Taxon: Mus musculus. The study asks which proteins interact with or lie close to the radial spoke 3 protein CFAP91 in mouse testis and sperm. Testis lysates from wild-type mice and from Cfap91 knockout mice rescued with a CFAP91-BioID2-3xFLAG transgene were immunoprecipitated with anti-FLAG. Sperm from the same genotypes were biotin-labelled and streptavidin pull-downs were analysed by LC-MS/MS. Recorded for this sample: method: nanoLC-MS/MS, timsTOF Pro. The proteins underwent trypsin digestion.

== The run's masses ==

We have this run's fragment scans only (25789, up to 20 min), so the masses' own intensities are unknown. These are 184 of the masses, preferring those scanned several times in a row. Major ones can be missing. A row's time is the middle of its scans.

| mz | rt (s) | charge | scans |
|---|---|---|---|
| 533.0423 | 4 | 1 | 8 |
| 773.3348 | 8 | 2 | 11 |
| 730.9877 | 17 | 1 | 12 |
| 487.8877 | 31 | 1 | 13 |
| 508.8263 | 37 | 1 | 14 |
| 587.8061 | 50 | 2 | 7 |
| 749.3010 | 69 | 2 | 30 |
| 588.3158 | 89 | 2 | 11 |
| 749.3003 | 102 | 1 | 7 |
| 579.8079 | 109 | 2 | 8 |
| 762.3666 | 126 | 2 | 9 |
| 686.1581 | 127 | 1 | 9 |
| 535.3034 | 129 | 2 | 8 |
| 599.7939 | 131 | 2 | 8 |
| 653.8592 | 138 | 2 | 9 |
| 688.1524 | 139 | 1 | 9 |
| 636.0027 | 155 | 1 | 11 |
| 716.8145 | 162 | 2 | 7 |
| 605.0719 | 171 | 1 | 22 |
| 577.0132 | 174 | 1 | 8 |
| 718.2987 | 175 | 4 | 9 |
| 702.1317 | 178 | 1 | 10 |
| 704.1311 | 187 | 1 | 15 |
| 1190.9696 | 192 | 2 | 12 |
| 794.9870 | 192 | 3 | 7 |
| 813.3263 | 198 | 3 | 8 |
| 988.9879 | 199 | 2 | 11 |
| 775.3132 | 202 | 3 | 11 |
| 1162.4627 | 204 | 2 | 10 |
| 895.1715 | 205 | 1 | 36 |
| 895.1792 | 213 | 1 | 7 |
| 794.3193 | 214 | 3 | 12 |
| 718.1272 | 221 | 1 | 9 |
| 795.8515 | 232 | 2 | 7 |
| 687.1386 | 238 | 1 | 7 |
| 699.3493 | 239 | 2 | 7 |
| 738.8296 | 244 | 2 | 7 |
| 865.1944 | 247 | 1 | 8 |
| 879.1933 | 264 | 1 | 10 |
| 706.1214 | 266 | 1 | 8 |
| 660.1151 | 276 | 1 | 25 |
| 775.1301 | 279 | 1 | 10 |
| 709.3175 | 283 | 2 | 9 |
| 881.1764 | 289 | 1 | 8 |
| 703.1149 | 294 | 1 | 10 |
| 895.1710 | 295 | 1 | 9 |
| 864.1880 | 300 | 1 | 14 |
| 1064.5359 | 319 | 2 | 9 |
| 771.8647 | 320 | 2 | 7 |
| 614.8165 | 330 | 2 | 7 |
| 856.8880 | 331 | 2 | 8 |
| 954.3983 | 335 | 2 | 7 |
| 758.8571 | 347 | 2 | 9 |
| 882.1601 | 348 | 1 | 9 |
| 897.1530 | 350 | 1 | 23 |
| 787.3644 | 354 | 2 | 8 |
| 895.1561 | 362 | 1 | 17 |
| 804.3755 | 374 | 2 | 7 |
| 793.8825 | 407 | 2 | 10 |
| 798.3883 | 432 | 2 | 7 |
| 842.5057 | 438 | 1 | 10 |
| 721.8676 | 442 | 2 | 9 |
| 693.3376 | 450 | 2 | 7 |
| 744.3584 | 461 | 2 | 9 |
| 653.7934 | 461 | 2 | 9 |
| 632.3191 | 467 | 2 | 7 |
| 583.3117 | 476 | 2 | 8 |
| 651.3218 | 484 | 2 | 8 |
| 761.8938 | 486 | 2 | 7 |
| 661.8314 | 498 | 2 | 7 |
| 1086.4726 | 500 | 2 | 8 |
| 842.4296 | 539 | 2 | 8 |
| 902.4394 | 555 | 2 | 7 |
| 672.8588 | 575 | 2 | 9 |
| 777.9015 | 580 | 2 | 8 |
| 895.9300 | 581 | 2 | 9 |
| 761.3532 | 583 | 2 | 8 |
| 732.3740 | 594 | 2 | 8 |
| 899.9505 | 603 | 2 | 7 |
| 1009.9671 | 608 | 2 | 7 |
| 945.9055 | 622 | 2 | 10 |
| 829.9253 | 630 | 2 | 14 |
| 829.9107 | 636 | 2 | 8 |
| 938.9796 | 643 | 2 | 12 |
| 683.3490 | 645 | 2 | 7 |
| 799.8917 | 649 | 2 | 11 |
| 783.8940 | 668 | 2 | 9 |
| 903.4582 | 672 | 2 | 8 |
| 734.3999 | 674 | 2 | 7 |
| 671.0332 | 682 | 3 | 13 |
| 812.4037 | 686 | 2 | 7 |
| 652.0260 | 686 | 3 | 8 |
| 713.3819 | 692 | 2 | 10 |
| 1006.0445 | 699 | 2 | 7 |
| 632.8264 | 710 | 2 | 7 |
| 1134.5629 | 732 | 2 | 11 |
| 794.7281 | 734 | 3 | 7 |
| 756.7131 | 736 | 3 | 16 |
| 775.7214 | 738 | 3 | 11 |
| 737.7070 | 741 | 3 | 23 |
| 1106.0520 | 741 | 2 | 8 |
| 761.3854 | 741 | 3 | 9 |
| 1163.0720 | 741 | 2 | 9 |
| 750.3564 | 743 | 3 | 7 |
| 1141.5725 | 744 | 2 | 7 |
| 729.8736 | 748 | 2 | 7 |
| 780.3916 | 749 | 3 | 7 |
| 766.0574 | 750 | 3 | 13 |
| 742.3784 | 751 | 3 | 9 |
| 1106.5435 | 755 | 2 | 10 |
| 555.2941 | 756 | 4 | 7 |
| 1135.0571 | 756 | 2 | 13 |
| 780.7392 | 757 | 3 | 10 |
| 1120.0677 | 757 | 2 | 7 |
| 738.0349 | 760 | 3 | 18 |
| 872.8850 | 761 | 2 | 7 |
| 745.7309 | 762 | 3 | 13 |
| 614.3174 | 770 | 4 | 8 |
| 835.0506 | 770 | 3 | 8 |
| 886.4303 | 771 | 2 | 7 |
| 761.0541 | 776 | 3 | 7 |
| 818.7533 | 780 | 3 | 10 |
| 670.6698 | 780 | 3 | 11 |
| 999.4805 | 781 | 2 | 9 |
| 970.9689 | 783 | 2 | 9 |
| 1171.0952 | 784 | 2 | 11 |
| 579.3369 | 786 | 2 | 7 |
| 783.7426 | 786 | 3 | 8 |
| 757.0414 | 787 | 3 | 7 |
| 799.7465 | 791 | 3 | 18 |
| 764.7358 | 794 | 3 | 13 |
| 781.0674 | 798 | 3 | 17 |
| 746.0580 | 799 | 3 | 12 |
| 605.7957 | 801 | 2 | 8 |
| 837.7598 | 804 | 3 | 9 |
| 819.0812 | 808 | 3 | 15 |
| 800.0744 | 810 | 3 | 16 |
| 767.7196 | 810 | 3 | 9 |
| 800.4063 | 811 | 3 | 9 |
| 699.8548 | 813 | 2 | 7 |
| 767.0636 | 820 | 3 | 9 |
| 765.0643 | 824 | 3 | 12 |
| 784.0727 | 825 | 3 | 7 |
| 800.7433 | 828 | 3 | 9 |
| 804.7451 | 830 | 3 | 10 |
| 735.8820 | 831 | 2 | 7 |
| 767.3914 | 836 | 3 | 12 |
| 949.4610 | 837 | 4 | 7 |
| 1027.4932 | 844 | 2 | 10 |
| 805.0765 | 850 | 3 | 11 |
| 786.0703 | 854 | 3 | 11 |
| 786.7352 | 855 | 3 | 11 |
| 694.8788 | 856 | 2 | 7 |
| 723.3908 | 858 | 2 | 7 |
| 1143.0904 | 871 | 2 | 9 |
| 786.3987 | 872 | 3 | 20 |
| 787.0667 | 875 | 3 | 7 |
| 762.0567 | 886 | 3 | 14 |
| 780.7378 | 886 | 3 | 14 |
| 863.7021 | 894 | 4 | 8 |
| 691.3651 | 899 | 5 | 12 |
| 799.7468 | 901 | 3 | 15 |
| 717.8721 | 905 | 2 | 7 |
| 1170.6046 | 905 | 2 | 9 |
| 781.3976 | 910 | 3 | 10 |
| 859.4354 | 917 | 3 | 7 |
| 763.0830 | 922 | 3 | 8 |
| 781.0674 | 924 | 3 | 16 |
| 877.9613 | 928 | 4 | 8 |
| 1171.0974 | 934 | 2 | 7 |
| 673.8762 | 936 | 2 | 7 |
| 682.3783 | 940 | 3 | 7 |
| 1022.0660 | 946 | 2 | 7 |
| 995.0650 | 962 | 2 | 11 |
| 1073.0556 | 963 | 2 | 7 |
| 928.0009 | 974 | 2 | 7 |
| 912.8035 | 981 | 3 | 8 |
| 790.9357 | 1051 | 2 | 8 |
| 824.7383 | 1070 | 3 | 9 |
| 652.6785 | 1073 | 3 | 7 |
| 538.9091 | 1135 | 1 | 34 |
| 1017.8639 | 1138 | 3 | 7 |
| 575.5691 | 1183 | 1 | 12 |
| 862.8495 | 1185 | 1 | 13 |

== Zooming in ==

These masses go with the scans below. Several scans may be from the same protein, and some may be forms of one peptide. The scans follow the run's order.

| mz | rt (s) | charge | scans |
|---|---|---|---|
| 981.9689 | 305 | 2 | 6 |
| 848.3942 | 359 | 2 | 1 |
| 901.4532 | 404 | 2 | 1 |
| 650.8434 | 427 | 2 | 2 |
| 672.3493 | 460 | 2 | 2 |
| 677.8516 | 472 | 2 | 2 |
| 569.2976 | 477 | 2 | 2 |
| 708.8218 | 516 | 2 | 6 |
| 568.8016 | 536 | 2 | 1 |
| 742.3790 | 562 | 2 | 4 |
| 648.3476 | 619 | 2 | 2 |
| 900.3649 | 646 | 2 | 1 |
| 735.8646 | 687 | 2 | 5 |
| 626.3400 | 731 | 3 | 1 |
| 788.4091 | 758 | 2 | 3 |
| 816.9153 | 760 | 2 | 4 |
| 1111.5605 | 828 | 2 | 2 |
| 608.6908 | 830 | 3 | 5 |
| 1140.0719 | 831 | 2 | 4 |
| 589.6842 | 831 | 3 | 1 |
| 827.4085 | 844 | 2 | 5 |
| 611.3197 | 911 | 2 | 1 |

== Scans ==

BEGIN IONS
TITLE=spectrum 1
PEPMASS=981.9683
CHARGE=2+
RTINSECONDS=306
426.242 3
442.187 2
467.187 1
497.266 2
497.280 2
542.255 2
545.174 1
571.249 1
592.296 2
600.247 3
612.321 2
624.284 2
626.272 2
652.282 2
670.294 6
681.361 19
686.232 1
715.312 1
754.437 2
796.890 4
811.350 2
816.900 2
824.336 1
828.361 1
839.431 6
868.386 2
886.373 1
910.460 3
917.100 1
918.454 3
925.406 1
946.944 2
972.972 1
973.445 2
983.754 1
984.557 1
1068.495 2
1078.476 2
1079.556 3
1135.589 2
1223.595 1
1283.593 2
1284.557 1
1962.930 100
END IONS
Rank 1: AGGGAGGGGGAASGPAAGTPSAPGPR
Probability: 90%
Alternatives: none
Source protein: a variant or close relative of Y-box-binding protein 2 (Ybx2, Q9Z2C8)
What each peak is: 426.24 y4; 497.28 y5; 681.36 y7; 839.43 y9; 910.46 y10; 1135.59 y13; 796.89 y20(2+); 670.29 b11; 828.36 b13; 816.90 y21-NH3(2+); 467.19 b8-H2O; 652.28 b11-H2O; 972.97 precursor-H2O(2+); 973.45 precursor-NH3(2+); 1962.93 precursor

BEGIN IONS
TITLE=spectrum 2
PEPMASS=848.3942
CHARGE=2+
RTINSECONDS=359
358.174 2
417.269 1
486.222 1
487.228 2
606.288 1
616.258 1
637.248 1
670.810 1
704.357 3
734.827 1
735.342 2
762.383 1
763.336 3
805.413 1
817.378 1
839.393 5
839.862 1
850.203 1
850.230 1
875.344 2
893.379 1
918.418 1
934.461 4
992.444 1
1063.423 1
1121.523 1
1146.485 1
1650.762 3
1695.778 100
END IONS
Rank 1: [+57.0215]-LGEEFEETTADNRK
Probability: 40%
Alternatives: something else 60%
Source protein: Fatty acid-binding protein 9 (Fabp9, O08716), if the peptide is right
What each peak is: 704.36 y6; 805.41 y7; 934.46 y8; 734.83 y12(2+); 763.34 y13(2+); 486.22 b4; 1146.49 b10-H2O; 839.39 precursor-H2O(2+); 1695.78 precursor

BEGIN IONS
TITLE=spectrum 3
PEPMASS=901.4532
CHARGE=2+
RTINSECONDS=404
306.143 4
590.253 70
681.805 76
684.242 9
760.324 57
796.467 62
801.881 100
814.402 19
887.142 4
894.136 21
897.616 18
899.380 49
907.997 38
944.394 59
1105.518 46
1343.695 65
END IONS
Rank 1: NDTKED[+57.0215]VFVHQTAIK
Probability: 20%
Alternatives: NDTKE[+57.0215]DVFVHQTAIK 20%; something else 60%
The site of the modification is ambiguous.
Source protein: Y-box-binding protein 2 (Ybx2, Q9Z2C8) (or a close relative), if the peptide is right
What each peak is, taking the likeliest candidate: 796.47 y7; 1343.70 y11; 760.32 b6; 1105.52 b9

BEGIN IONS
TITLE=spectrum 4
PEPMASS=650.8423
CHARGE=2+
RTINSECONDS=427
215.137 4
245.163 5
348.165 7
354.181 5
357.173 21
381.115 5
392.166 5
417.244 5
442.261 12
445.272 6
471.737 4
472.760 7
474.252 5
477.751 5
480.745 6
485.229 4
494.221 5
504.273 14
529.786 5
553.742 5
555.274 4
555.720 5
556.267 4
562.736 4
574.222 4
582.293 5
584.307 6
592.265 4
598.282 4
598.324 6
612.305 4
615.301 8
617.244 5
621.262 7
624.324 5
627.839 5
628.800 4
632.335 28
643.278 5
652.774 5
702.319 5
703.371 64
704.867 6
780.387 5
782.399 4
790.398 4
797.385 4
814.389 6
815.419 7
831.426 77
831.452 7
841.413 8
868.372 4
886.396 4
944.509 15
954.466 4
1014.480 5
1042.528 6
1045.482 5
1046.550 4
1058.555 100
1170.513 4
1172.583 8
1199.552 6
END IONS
Rank 1: IENLQAQSELR
Probability: 99%
Alternatives: none
Source protein: Dynein axonemal assembly factor 1 (Dnaaf1, Q9D2H9)
What each peak is: 417.24 y3; 504.27 y4; 632.34 y5; 703.37 y6; 831.43 y7; 944.51 y8; 472.76 y8(2+); 1058.56 y9; 529.79 y9(2+); 357.17 b3; 598.32 b5; 615.30 y5-NH3; 814.39 y7-NH3; 780.39 b7-NH3; 215.14 a2

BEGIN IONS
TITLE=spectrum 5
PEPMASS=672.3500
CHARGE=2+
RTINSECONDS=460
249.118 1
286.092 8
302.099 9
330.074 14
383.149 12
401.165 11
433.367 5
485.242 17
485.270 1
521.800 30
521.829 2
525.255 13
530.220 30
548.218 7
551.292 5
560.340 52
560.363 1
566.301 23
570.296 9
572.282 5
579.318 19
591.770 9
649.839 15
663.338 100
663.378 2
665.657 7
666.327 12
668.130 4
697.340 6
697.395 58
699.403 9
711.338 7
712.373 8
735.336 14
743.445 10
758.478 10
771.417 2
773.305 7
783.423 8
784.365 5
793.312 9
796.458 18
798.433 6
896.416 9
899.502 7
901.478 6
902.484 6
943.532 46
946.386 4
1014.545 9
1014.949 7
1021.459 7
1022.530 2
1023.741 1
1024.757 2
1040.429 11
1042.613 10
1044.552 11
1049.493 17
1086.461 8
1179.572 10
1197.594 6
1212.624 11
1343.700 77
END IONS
Rank 1: E[+57.0215]DVFVHQTAIK
Probability: 70%
Alternatives: [+57.0215]-EDVFVHQTAIK 15%; something else 15%
The site of the modification is ambiguous.
Source protein: Y-box-binding protein 2 (Ybx2, Q9Z2C8) (or a close relative)
What each peak is, taking the likeliest candidate: 560.34 y5; 697.40 y6; 796.46 y7; 943.53 y8; 1042.61 y9; 521.80 y9(2+); 579.32 y10(2+); 302.10 b2; 401.17 b3; 784.37 b6; 1197.59 b10; 383.15 b3-H2O; 530.22 b4-H2O; 1179.57 b10-H2O; 663.34 precursor-H2O(2+); 1343.70 precursor

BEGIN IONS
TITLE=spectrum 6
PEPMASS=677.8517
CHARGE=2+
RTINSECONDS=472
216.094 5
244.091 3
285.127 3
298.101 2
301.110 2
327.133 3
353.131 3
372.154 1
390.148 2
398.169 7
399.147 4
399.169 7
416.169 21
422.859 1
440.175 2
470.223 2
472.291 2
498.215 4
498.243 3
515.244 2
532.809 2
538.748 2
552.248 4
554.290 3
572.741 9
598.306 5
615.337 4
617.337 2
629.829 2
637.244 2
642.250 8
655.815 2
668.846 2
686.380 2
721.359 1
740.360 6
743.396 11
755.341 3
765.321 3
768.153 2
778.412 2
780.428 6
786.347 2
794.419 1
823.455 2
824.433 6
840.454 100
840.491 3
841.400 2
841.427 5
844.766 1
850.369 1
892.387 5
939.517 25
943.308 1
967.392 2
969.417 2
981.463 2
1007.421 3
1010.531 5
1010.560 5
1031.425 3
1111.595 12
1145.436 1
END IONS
Rank 1: [+57.0215]-GETAVPGAPETLR
Probability: 50%
Alternatives: GE[+57.0215]TAVPGAPETLR 20%; something else 30%
The site of the modification is ambiguous.
Source protein: Glycerol-3-phosphate phosphatase (Pgp, Q8CHP8), if the peptide is right
What each peak is, taking the likeliest candidate: 615.34 y5; 686.38 y6; 743.40 y7; 840.45 y8; 939.52 y9; 1010.56 y10; 1111.60 y11; 244.09 b2; 416.17 b4; 515.24 b5; 740.36 b8; 598.31 y5-NH3; 327.13 b3-H2O; 398.17 b4-H2O; 216.09 a2; 668.85 precursor-H2O(2+)

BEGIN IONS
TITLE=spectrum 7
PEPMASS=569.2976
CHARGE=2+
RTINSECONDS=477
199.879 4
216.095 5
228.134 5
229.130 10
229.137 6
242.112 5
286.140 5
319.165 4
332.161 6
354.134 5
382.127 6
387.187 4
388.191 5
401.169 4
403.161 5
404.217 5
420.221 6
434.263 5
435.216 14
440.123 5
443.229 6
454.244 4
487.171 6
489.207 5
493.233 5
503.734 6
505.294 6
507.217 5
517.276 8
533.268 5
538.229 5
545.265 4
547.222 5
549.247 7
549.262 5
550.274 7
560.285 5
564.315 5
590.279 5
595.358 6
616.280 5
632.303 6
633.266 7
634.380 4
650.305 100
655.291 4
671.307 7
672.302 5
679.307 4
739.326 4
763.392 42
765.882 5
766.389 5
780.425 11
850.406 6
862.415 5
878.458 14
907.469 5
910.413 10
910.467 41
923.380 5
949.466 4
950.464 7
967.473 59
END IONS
Rank 1: [+57.0215]-LGFITNNSSK
Probability: 85%
Alternatives: something else 15%
Source protein: Glycerol-3-phosphate phosphatase (Pgp, Q8CHP8)
What each peak is: 435.22 y4; 549.26 y5; 650.31 y6; 763.39 y7; 910.47 y8; 967.47 y9; 228.13 b2; 632.30 y6-H2O; 949.47 y9-H2O; 950.46 y9-NH3; 560.29 precursor-H2O(2+); 216.10 int(TN)

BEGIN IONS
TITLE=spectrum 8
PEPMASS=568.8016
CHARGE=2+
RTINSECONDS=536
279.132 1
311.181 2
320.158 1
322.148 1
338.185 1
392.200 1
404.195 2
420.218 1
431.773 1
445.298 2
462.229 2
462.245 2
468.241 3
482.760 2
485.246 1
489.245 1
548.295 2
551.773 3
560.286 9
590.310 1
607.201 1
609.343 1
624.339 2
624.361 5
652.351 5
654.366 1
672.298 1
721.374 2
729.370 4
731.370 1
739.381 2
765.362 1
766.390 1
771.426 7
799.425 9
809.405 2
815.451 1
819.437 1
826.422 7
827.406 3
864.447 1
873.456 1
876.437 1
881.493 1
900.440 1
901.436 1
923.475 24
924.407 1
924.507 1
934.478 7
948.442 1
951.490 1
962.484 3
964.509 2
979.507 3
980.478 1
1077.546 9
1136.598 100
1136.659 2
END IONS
Rank 1: [+57.0215]-RPPPFFYR
Probability: 80%
Alternatives: something else 20%
Source protein: Y-box-binding protein 2 (Ybx2, Q9Z2C8), if the peptide is right
What each peak is: 338.19 y2; 485.25 y3; 729.37 y5; 826.42 y6; 923.48 y7; 462.25 y7(2+); 311.18 b2; 652.35 b5; 799.43 b6; 962.48 b7; 809.41 y6-NH3; 624.36 a5; 771.43 a6; 560.29 precursor-NH3(2+); 1136.60 precursor; 489.25 int(PPFF)

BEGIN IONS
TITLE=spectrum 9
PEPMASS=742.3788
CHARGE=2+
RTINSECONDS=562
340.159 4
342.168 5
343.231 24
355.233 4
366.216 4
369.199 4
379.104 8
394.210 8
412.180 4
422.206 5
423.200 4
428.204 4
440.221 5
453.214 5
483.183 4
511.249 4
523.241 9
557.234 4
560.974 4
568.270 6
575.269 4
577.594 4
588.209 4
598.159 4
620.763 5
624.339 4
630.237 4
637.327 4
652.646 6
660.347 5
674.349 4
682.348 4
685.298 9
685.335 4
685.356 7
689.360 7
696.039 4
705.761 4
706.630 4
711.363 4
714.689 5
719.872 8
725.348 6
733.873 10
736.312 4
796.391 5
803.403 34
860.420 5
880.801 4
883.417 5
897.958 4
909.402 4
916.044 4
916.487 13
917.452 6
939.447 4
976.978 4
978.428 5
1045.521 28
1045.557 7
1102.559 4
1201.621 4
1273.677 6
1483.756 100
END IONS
Rank 1: [+57.0215]-GPAGVELNSMQPVK
Probability: 85%
Alternatives: something else 15%
Source protein: Solute carrier family 2, facilitated glucose transporter member 3 (Slc2a3, P32037)
What each peak is: 343.23 y3; 689.36 y6; 803.40 y7; 916.49 y8; 1045.52 y9; 1201.62 y11; 685.36 y13(2+); 340.16 b4; 568.27 b6; 1483.76 precursor

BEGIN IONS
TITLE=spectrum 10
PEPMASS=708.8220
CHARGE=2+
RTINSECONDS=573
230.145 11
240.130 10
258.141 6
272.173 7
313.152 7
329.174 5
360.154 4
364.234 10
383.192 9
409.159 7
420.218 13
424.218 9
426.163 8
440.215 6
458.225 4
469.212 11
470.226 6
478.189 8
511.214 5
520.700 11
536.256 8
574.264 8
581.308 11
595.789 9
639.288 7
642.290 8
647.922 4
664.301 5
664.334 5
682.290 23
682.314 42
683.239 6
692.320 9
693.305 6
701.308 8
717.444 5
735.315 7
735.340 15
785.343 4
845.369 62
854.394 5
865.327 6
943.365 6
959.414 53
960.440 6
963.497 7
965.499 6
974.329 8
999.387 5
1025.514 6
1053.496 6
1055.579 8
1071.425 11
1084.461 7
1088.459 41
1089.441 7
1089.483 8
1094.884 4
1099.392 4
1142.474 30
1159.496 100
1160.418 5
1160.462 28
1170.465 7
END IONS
Rank 1: [+57.0215]-SLAENYFDSTGR
Probability: 65%
Alternatives: something else 35%
Source protein: Glutathione S-transferase LANCL1 (Lancl1, O89112), if the peptide is right
What each peak is: 420.22 y4; 682.31 y6; 845.37 y7; 959.41 y8; 1088.46 y9; 1159.50 y10; 258.14 b2; 458.23 b4; 735.34 b6; 1084.46 b9; 664.30 y6-H2O; 1071.43 y9-NH3; 1142.47 y10-NH3; 240.13 b2-H2O; 440.22 b4-H2O; 426.16 int(YFD); 478.19 int(AENY)

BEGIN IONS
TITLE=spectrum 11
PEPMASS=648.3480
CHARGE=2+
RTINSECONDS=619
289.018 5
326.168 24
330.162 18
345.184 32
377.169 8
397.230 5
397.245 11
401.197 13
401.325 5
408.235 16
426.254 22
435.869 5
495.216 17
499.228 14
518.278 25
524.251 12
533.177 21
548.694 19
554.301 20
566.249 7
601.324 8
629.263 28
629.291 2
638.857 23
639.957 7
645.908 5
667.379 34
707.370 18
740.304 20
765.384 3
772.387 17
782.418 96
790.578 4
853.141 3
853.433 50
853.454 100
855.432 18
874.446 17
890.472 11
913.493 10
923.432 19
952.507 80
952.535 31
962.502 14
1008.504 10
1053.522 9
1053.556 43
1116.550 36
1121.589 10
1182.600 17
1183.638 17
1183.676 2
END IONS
Rank 1: LETVADIEHLR
Probability: 99%
Alternatives: none
Source protein: Dynein axonemal assembly factor 1 (Dnaaf1, Q9D2H9)
What each peak is: 554.30 y4; 667.38 y5; 782.42 y6; 853.45 y7; 952.51 y8; 1053.56 y9; 1182.60 y10; 1008.50 b9; 1121.59 b10; 408.24 y3-NH3; 765.38 y6-NH3; 518.28 y9-H2O(2+); 326.17 b3-H2O; 853.43 b8-H2O; 330.16 int(ETV); 495.22 int(DIEH)

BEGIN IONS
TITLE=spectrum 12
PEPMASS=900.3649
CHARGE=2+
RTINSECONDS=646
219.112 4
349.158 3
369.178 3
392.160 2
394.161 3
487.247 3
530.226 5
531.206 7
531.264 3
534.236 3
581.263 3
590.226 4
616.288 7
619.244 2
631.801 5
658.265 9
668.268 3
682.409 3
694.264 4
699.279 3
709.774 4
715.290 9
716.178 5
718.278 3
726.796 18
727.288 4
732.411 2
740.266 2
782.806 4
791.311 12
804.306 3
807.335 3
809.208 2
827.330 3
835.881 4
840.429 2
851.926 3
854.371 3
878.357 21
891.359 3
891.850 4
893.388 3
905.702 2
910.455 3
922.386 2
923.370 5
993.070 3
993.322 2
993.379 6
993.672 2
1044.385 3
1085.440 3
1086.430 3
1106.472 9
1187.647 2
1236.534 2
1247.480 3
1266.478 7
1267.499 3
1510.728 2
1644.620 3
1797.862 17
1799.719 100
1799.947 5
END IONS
Rank 1: FAEWC[+57.0215]LDYGEHGC[+57.0215]R
Probability: 99%
Alternatives: none
Source protein: Glutathione S-transferase LANCL1 (Lancl1, O89112)
What each peak is: 658.27 y5; 715.29 y6; 878.36 y7; 993.38 y8; 1106.47 y9; 1266.48 y10; 726.80 y11(2+); 791.31 y12(2+); 219.11 b2; 534.24 b4; 694.26 b5; 807.34 b6; 922.39 b7; 1085.44 b8; 718.28 y11-NH3(2+); 782.81 y12-NH3(2+); 804.31 b13-H2O(2+); 891.36 precursor-H2O(2+); 891.85 precursor-NH3(2+); 1799.72 precursor

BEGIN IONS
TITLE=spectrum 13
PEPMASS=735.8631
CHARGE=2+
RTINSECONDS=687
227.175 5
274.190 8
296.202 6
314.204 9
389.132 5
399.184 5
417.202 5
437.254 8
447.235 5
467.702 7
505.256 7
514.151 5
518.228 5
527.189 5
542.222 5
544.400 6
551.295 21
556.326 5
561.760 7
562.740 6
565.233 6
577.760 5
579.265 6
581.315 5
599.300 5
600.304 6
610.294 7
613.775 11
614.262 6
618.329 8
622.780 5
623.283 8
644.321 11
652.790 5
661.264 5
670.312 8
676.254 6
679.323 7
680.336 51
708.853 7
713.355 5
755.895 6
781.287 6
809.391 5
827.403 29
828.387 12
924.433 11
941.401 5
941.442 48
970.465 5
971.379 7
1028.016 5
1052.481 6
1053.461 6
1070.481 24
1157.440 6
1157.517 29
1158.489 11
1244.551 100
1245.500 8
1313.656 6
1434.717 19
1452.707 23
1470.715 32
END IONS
Rank 1: LISSENFENYVR
Probability: 99%
Alternatives: none
Source protein: Fatty acid-binding protein 9 (Fabp9, O08716)
What each peak is: 274.19 y2; 437.25 y3; 551.30 y4; 680.34 y5; 827.40 y6; 941.44 y7; 1070.48 y8; 1157.52 y9; 579.27 y9(2+); 1244.55 y10; 622.78 y10(2+); 679.32 y11(2+); 227.18 b2; 314.20 b3; 644.32 b6; 809.39 y6-H2O; 924.43 y7-NH3; 1052.48 y8-H2O; 1053.46 y8-NH3; 613.78 y10-H2O(2+); 614.26 y10-NH3(2+); 670.31 y11-H2O(2+); 296.20 b3-H2O; 1470.72 precursor

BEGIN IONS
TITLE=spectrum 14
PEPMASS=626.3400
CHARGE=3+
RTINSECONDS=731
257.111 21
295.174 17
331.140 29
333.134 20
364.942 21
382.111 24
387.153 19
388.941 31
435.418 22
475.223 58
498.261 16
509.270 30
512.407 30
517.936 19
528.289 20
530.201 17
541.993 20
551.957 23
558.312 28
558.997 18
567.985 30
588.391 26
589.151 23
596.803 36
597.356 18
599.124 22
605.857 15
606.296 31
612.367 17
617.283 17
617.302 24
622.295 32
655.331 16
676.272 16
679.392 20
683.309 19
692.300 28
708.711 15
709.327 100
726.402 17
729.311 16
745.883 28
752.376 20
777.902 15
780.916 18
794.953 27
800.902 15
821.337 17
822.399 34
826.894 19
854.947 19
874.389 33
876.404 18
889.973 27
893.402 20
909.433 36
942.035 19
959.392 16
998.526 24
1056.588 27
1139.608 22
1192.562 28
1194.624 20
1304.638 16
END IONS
Rank 1: VAC[+57.0215]LIKPSVSISFNGER
Probability: 90%
Alternatives: none
Source protein: Fatty acid-binding protein 9 (Fabp9, O08716)
What each peak is: 475.22 y4; 622.30 y5; 709.33 y6; 822.40 y7; 909.43 y8; 596.80 y11(2+); 331.14 b3; 528.29 b10(2+); 692.30 y6-NH3

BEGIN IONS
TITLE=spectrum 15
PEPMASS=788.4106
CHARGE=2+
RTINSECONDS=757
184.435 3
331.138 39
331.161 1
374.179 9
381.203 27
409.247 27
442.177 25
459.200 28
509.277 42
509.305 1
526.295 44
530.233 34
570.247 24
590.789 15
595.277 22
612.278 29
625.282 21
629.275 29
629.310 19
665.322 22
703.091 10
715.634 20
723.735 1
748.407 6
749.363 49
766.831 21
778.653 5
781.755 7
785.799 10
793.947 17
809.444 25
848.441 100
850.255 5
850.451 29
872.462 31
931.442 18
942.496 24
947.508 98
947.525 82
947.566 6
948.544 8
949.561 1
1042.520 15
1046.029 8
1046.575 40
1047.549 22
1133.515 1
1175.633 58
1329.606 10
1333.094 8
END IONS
Rank 1: AMGAAQVVVTDLSASR
Probability: 90%
Alternatives: none
Source protein: Sorbitol dehydrogenase (Sord, Q64442)
What each peak is: 749.36 y7; 848.44 y8; 947.51 y9; 1046.58 y10; 331.14 b4; 530.23 b6; 629.31 b7; 612.28 b7-NH3

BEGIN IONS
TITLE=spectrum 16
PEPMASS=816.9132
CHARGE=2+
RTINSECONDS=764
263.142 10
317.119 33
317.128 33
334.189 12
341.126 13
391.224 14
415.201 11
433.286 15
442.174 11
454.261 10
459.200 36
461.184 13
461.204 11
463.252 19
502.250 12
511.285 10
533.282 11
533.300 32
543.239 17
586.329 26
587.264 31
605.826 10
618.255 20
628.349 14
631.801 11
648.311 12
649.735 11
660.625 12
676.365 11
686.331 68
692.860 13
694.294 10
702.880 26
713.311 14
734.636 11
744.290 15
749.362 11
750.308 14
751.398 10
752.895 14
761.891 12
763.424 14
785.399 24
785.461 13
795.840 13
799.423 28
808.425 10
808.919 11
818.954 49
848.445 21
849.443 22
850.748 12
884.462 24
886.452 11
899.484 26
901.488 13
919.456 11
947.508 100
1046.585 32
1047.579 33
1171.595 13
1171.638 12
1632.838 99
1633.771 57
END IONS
Against scan 15, the neutral mass is about 57.01 Da heavier. Shared peaks include scan 15's y8, y9 and y10. Shifted by that mass: scan 15's b7 to 686.33.
Rank 1: [+57.0215]-AMGAAQVVVTDLSASR
Probability: 90%
Alternatives: none
Source protein: Sorbitol dehydrogenase (Sord, Q64442)
What each peak is: 533.30 y5; 848.45 y8; 947.51 y9; 1046.59 y10; 752.90 y15(2+); 317.13 b3; 459.20 b5; 587.26 b6; 686.33 b7; 785.40 b8; 884.46 b9; 808.43 precursor-NH3(2+); 1632.84 precursor; 849.44 y8 M+1

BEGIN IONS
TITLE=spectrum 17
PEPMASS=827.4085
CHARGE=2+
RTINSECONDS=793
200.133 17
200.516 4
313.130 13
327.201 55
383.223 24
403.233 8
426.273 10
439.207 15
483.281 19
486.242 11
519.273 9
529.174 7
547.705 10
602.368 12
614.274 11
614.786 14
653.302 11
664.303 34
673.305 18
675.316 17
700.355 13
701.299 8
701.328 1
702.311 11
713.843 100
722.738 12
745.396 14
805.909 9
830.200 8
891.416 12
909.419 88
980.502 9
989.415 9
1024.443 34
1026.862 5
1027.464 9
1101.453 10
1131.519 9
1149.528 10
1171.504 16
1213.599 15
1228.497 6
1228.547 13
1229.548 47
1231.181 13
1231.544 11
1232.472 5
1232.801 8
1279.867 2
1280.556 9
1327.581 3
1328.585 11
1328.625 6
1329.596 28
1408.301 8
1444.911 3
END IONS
Rank 1: [+57.0215]-AVVVGFDPHFSYMK
Probability: 70%
Alternatives: something else 30%
Source protein: Glycerol-3-phosphate phosphatase (Pgp, Q8CHP8), if the peptide is right
What each peak is: 675.32 y5; 909.42 y7; 1024.44 y8; 1171.50 y9; 1228.55 y10; 614.79 y10(2+); 664.30 y11(2+); 713.84 y12(2+); 327.20 b3; 426.27 b4; 745.40 b7; 1213.60 b11; 891.42 y7-H2O; 403.23 int(VVGF)

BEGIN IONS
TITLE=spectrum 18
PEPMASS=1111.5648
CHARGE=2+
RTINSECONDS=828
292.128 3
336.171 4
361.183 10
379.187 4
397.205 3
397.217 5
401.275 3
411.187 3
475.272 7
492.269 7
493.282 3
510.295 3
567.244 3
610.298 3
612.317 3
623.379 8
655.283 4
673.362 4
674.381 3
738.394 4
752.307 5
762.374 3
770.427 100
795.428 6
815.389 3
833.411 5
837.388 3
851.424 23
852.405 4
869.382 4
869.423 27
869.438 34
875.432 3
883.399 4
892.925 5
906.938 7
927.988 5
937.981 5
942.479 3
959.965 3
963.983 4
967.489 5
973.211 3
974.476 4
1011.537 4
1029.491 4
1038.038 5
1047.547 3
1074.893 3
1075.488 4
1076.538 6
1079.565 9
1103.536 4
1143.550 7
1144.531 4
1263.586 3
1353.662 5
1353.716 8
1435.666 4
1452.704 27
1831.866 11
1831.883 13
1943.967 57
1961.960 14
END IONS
Rank 1: QPIAAETSAPINSGDPPTTILE
Probability: 90%
Alternatives: none
Source protein: Y-box-binding protein 2 (Ybx2, Q9Z2C8)
What each peak is: 475.27 y4; 770.43 y7; 942.48 y9; 1029.49 y10; 1143.55 y11; 1353.72 y13; 869.44 b9; 1079.57 b11; 1452.70 b15; 1961.96 b20; 851.42 b9-H2O; 852.41 b9-NH3; 1435.67 b15-NH3; 1831.87 b19-NH3; 1943.97 b20-H2O; 397.21 int(PPTT); 411.19 int(DPPT); 510.30 int(PPTTI); 623.38 int(PPTTIL)

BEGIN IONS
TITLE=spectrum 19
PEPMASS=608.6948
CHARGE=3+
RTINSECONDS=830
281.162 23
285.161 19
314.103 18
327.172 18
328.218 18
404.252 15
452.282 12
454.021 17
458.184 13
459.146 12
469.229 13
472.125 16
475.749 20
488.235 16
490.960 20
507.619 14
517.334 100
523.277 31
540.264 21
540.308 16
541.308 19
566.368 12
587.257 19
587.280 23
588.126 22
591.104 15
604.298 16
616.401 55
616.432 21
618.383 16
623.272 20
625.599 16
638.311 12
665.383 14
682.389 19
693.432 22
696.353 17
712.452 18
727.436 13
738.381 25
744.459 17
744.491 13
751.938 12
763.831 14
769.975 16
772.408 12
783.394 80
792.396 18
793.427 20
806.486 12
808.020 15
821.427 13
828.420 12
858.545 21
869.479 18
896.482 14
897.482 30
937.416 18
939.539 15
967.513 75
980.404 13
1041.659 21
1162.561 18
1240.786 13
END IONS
Rank 1: [+57.0215]-SQADKPVLAIQVLGTVK
Probability: 70%
Alternatives: something else 30%
Source protein: Y-box-binding protein 2 (Ybx2, Q9Z2C8), if the peptide is right
What each peak is: 404.25 y4; 517.33 y5; 616.40 y6; 744.46 y7; 1041.66 y10; 587.28 b5; 783.39 b7; 896.48 b8; 967.51 b9; 727.44 y7-NH3; 475.75 b9-NH3(2+)

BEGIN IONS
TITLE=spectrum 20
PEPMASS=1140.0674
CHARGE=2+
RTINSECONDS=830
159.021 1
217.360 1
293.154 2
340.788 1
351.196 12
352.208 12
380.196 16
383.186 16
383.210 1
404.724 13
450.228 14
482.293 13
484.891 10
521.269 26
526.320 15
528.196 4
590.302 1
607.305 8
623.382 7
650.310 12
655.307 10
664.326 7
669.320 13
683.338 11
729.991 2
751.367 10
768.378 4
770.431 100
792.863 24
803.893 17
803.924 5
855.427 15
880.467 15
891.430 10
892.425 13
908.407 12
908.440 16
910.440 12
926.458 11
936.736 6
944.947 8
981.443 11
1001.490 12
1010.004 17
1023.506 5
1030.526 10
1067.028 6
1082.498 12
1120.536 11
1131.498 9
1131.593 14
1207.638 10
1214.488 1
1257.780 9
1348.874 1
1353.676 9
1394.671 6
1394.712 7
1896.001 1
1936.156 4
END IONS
Rank 1: unassigned

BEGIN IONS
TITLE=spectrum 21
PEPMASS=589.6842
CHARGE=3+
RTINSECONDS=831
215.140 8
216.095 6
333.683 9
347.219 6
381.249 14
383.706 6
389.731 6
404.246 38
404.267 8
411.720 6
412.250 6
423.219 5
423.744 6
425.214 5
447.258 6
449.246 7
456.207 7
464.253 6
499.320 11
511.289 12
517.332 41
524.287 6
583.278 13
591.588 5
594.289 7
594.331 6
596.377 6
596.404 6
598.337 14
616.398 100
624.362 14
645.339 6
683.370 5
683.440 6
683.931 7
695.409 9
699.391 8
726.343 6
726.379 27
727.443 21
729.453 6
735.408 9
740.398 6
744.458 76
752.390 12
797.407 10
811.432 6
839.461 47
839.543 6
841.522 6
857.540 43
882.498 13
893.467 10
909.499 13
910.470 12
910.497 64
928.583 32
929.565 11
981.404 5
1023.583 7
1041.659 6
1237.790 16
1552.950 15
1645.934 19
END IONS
Rank 1: SQADKPVLAIQVLGTVK
Probability: 99%
Alternatives: none
Source protein: Y-box-binding protein 2 (Ybx2, Q9Z2C8)
What each peak is: 404.25 y4; 517.33 y5; 616.40 y6; 744.46 y7; 857.54 y8; 928.58 y9; 1041.66 y10; 1237.79 y12; 683.44 y13(2+); 216.10 b2; 726.38 b7; 839.46 b8; 910.50 b9; 1023.58 b10; 499.32 y5-H2O; 727.44 y7-NH3; 839.54 y8-H2O; 411.72 b8-NH3(2+); 893.47 b9-NH3; 882.50 a9; 381.25 int(PVLA); 412.25 int(AIQV)

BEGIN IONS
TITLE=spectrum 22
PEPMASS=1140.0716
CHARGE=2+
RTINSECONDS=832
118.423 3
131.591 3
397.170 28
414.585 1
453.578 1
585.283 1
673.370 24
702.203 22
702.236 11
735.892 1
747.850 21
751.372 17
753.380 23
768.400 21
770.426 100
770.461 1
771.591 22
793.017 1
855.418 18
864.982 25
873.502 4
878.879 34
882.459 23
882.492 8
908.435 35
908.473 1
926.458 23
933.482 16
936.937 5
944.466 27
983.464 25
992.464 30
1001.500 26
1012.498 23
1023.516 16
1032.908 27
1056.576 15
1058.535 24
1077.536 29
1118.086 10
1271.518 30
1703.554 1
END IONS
Rank 1: [+57.0215]-QPIAAETSAPINSGDPPTTILE
Probability: 40%
Alternatives: something else 60%
Source protein: Y-box-binding protein 2 (Ybx2, Q9Z2C8), if the peptide is right
What each peak is: 673.37 y6; 770.43 y7; 768.40 b7; 855.42 b8; 926.46 b9; 1023.52 b10; 751.37 b7-NH3; 908.44 b9-H2O

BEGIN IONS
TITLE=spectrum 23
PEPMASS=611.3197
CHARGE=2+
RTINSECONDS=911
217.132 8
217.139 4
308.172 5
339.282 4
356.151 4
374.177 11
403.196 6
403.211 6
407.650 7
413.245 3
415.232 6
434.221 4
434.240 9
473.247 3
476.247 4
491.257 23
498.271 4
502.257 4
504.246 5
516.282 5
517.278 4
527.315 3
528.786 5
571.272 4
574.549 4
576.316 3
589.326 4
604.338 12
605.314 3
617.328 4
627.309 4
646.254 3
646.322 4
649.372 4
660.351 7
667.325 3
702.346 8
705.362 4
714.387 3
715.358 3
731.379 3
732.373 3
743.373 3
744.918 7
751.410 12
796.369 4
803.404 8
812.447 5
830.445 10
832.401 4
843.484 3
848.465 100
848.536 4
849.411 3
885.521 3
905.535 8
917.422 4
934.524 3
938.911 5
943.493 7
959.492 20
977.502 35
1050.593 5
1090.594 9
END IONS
Rank 1: MIEPFLGTWK
Probability: 99%
Alternatives: none
Source protein: Fatty acid-binding protein 9 (Fabp9, O08716)
What each peak is: 434.24 y3; 491.26 y4; 604.34 y5; 751.41 y6; 848.47 y7; 977.50 y8; 1090.59 y9; 374.18 b3; 731.38 b6; 473.25 y4-H2O; 830.45 y7-H2O; 959.49 y8-H2O; 217.14 a2; 415.23 int(PFLG); 516.28 int(PFLGT)

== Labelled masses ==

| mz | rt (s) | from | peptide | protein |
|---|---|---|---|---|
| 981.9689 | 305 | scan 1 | AGGGAGGGGGAASGPAAGTPSAPGPR | a variant or close relative of Ybx2 |
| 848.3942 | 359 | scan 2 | [+57.0215]-LGEEFEETTADNRK (only a guess) | Fabp9, if the peptide is right |
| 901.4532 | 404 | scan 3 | NDTKED[+57.0215]VFVHQTAIK (only a guess) | Ybx2 (or a close relative), if the peptide is right |
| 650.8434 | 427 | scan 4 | IENLQAQSELR | Dnaaf1 |
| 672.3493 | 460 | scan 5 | E[+57.0215]DVFVHQTAIK (site uncertain) | Ybx2 (or a close relative) |
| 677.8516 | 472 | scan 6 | [+57.0215]-GETAVPGAPETLR (uncertain) | Pgp, if the peptide is right |
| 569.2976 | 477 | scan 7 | [+57.0215]-LGFITNNSSK | Pgp |
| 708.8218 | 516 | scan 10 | [+57.0215]-SLAENYFDSTGR (uncertain) | Lancl1, if the peptide is right |
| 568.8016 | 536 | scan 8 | [+57.0215]-RPPPFFYR (uncertain) | Ybx2, if the peptide is right |
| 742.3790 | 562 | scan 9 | [+57.0215]-GPAGVELNSMQPVK | Slc2a3 |
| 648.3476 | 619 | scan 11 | LETVADIEHLR | Dnaaf1 |
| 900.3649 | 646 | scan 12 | FAEWC[+57.0215]LDYGEHGC[+57.0215]R | Lancl1 |
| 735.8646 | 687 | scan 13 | LISSENFENYVR | Fabp9 |
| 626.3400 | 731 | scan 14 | VAC[+57.0215]LIKPSVSISFNGER | Fabp9 |
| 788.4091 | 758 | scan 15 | AMGAAQVVVTDLSASR | Sord |
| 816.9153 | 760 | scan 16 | [+57.0215]-AMGAAQVVVTDLSASR | Sord |
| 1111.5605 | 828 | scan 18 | QPIAAETSAPINSGDPPTTILE | Ybx2 |
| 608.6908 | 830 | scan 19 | [+57.0215]-SQADKPVLAIQVLGTVK (uncertain) | Ybx2, if the peptide is right |
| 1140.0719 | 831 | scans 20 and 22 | [+57.0215]-QPIAAETSAPINSGDPPTTILE (only a guess) | Ybx2, if the peptide is right |
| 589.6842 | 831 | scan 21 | SQADKPVLAIQVLGTVK | Ybx2 |
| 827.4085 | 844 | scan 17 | [+57.0215]-AVVVGFDPHFSYMK (uncertain) | Pgp, if the peptide is right |
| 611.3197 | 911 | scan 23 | MIEPFLGTWK | Fabp9 |

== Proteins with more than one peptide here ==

- Scans 1, 5, 18 and 21: 4 peptides of Y-box-binding protein 2 (Ybx2, Q9Z2C8) or of its close relatives. Scans 3, 8, 19 and 22 may belong here too.
- Scans 4 and 11: 2 peptides of Dynein axonemal assembly factor 1 (Dnaaf1, Q9D2H9). These scans cover residues 138-148 and 201-211 of its 634 residues.
- Scans 13, 14 and 23: 3 peptides of Fatty acid-binding protein 9 (Fabp9, O08716). These scans cover residues 1-22 and 33-49 of its 132 residues. Scan 2 may belong here too.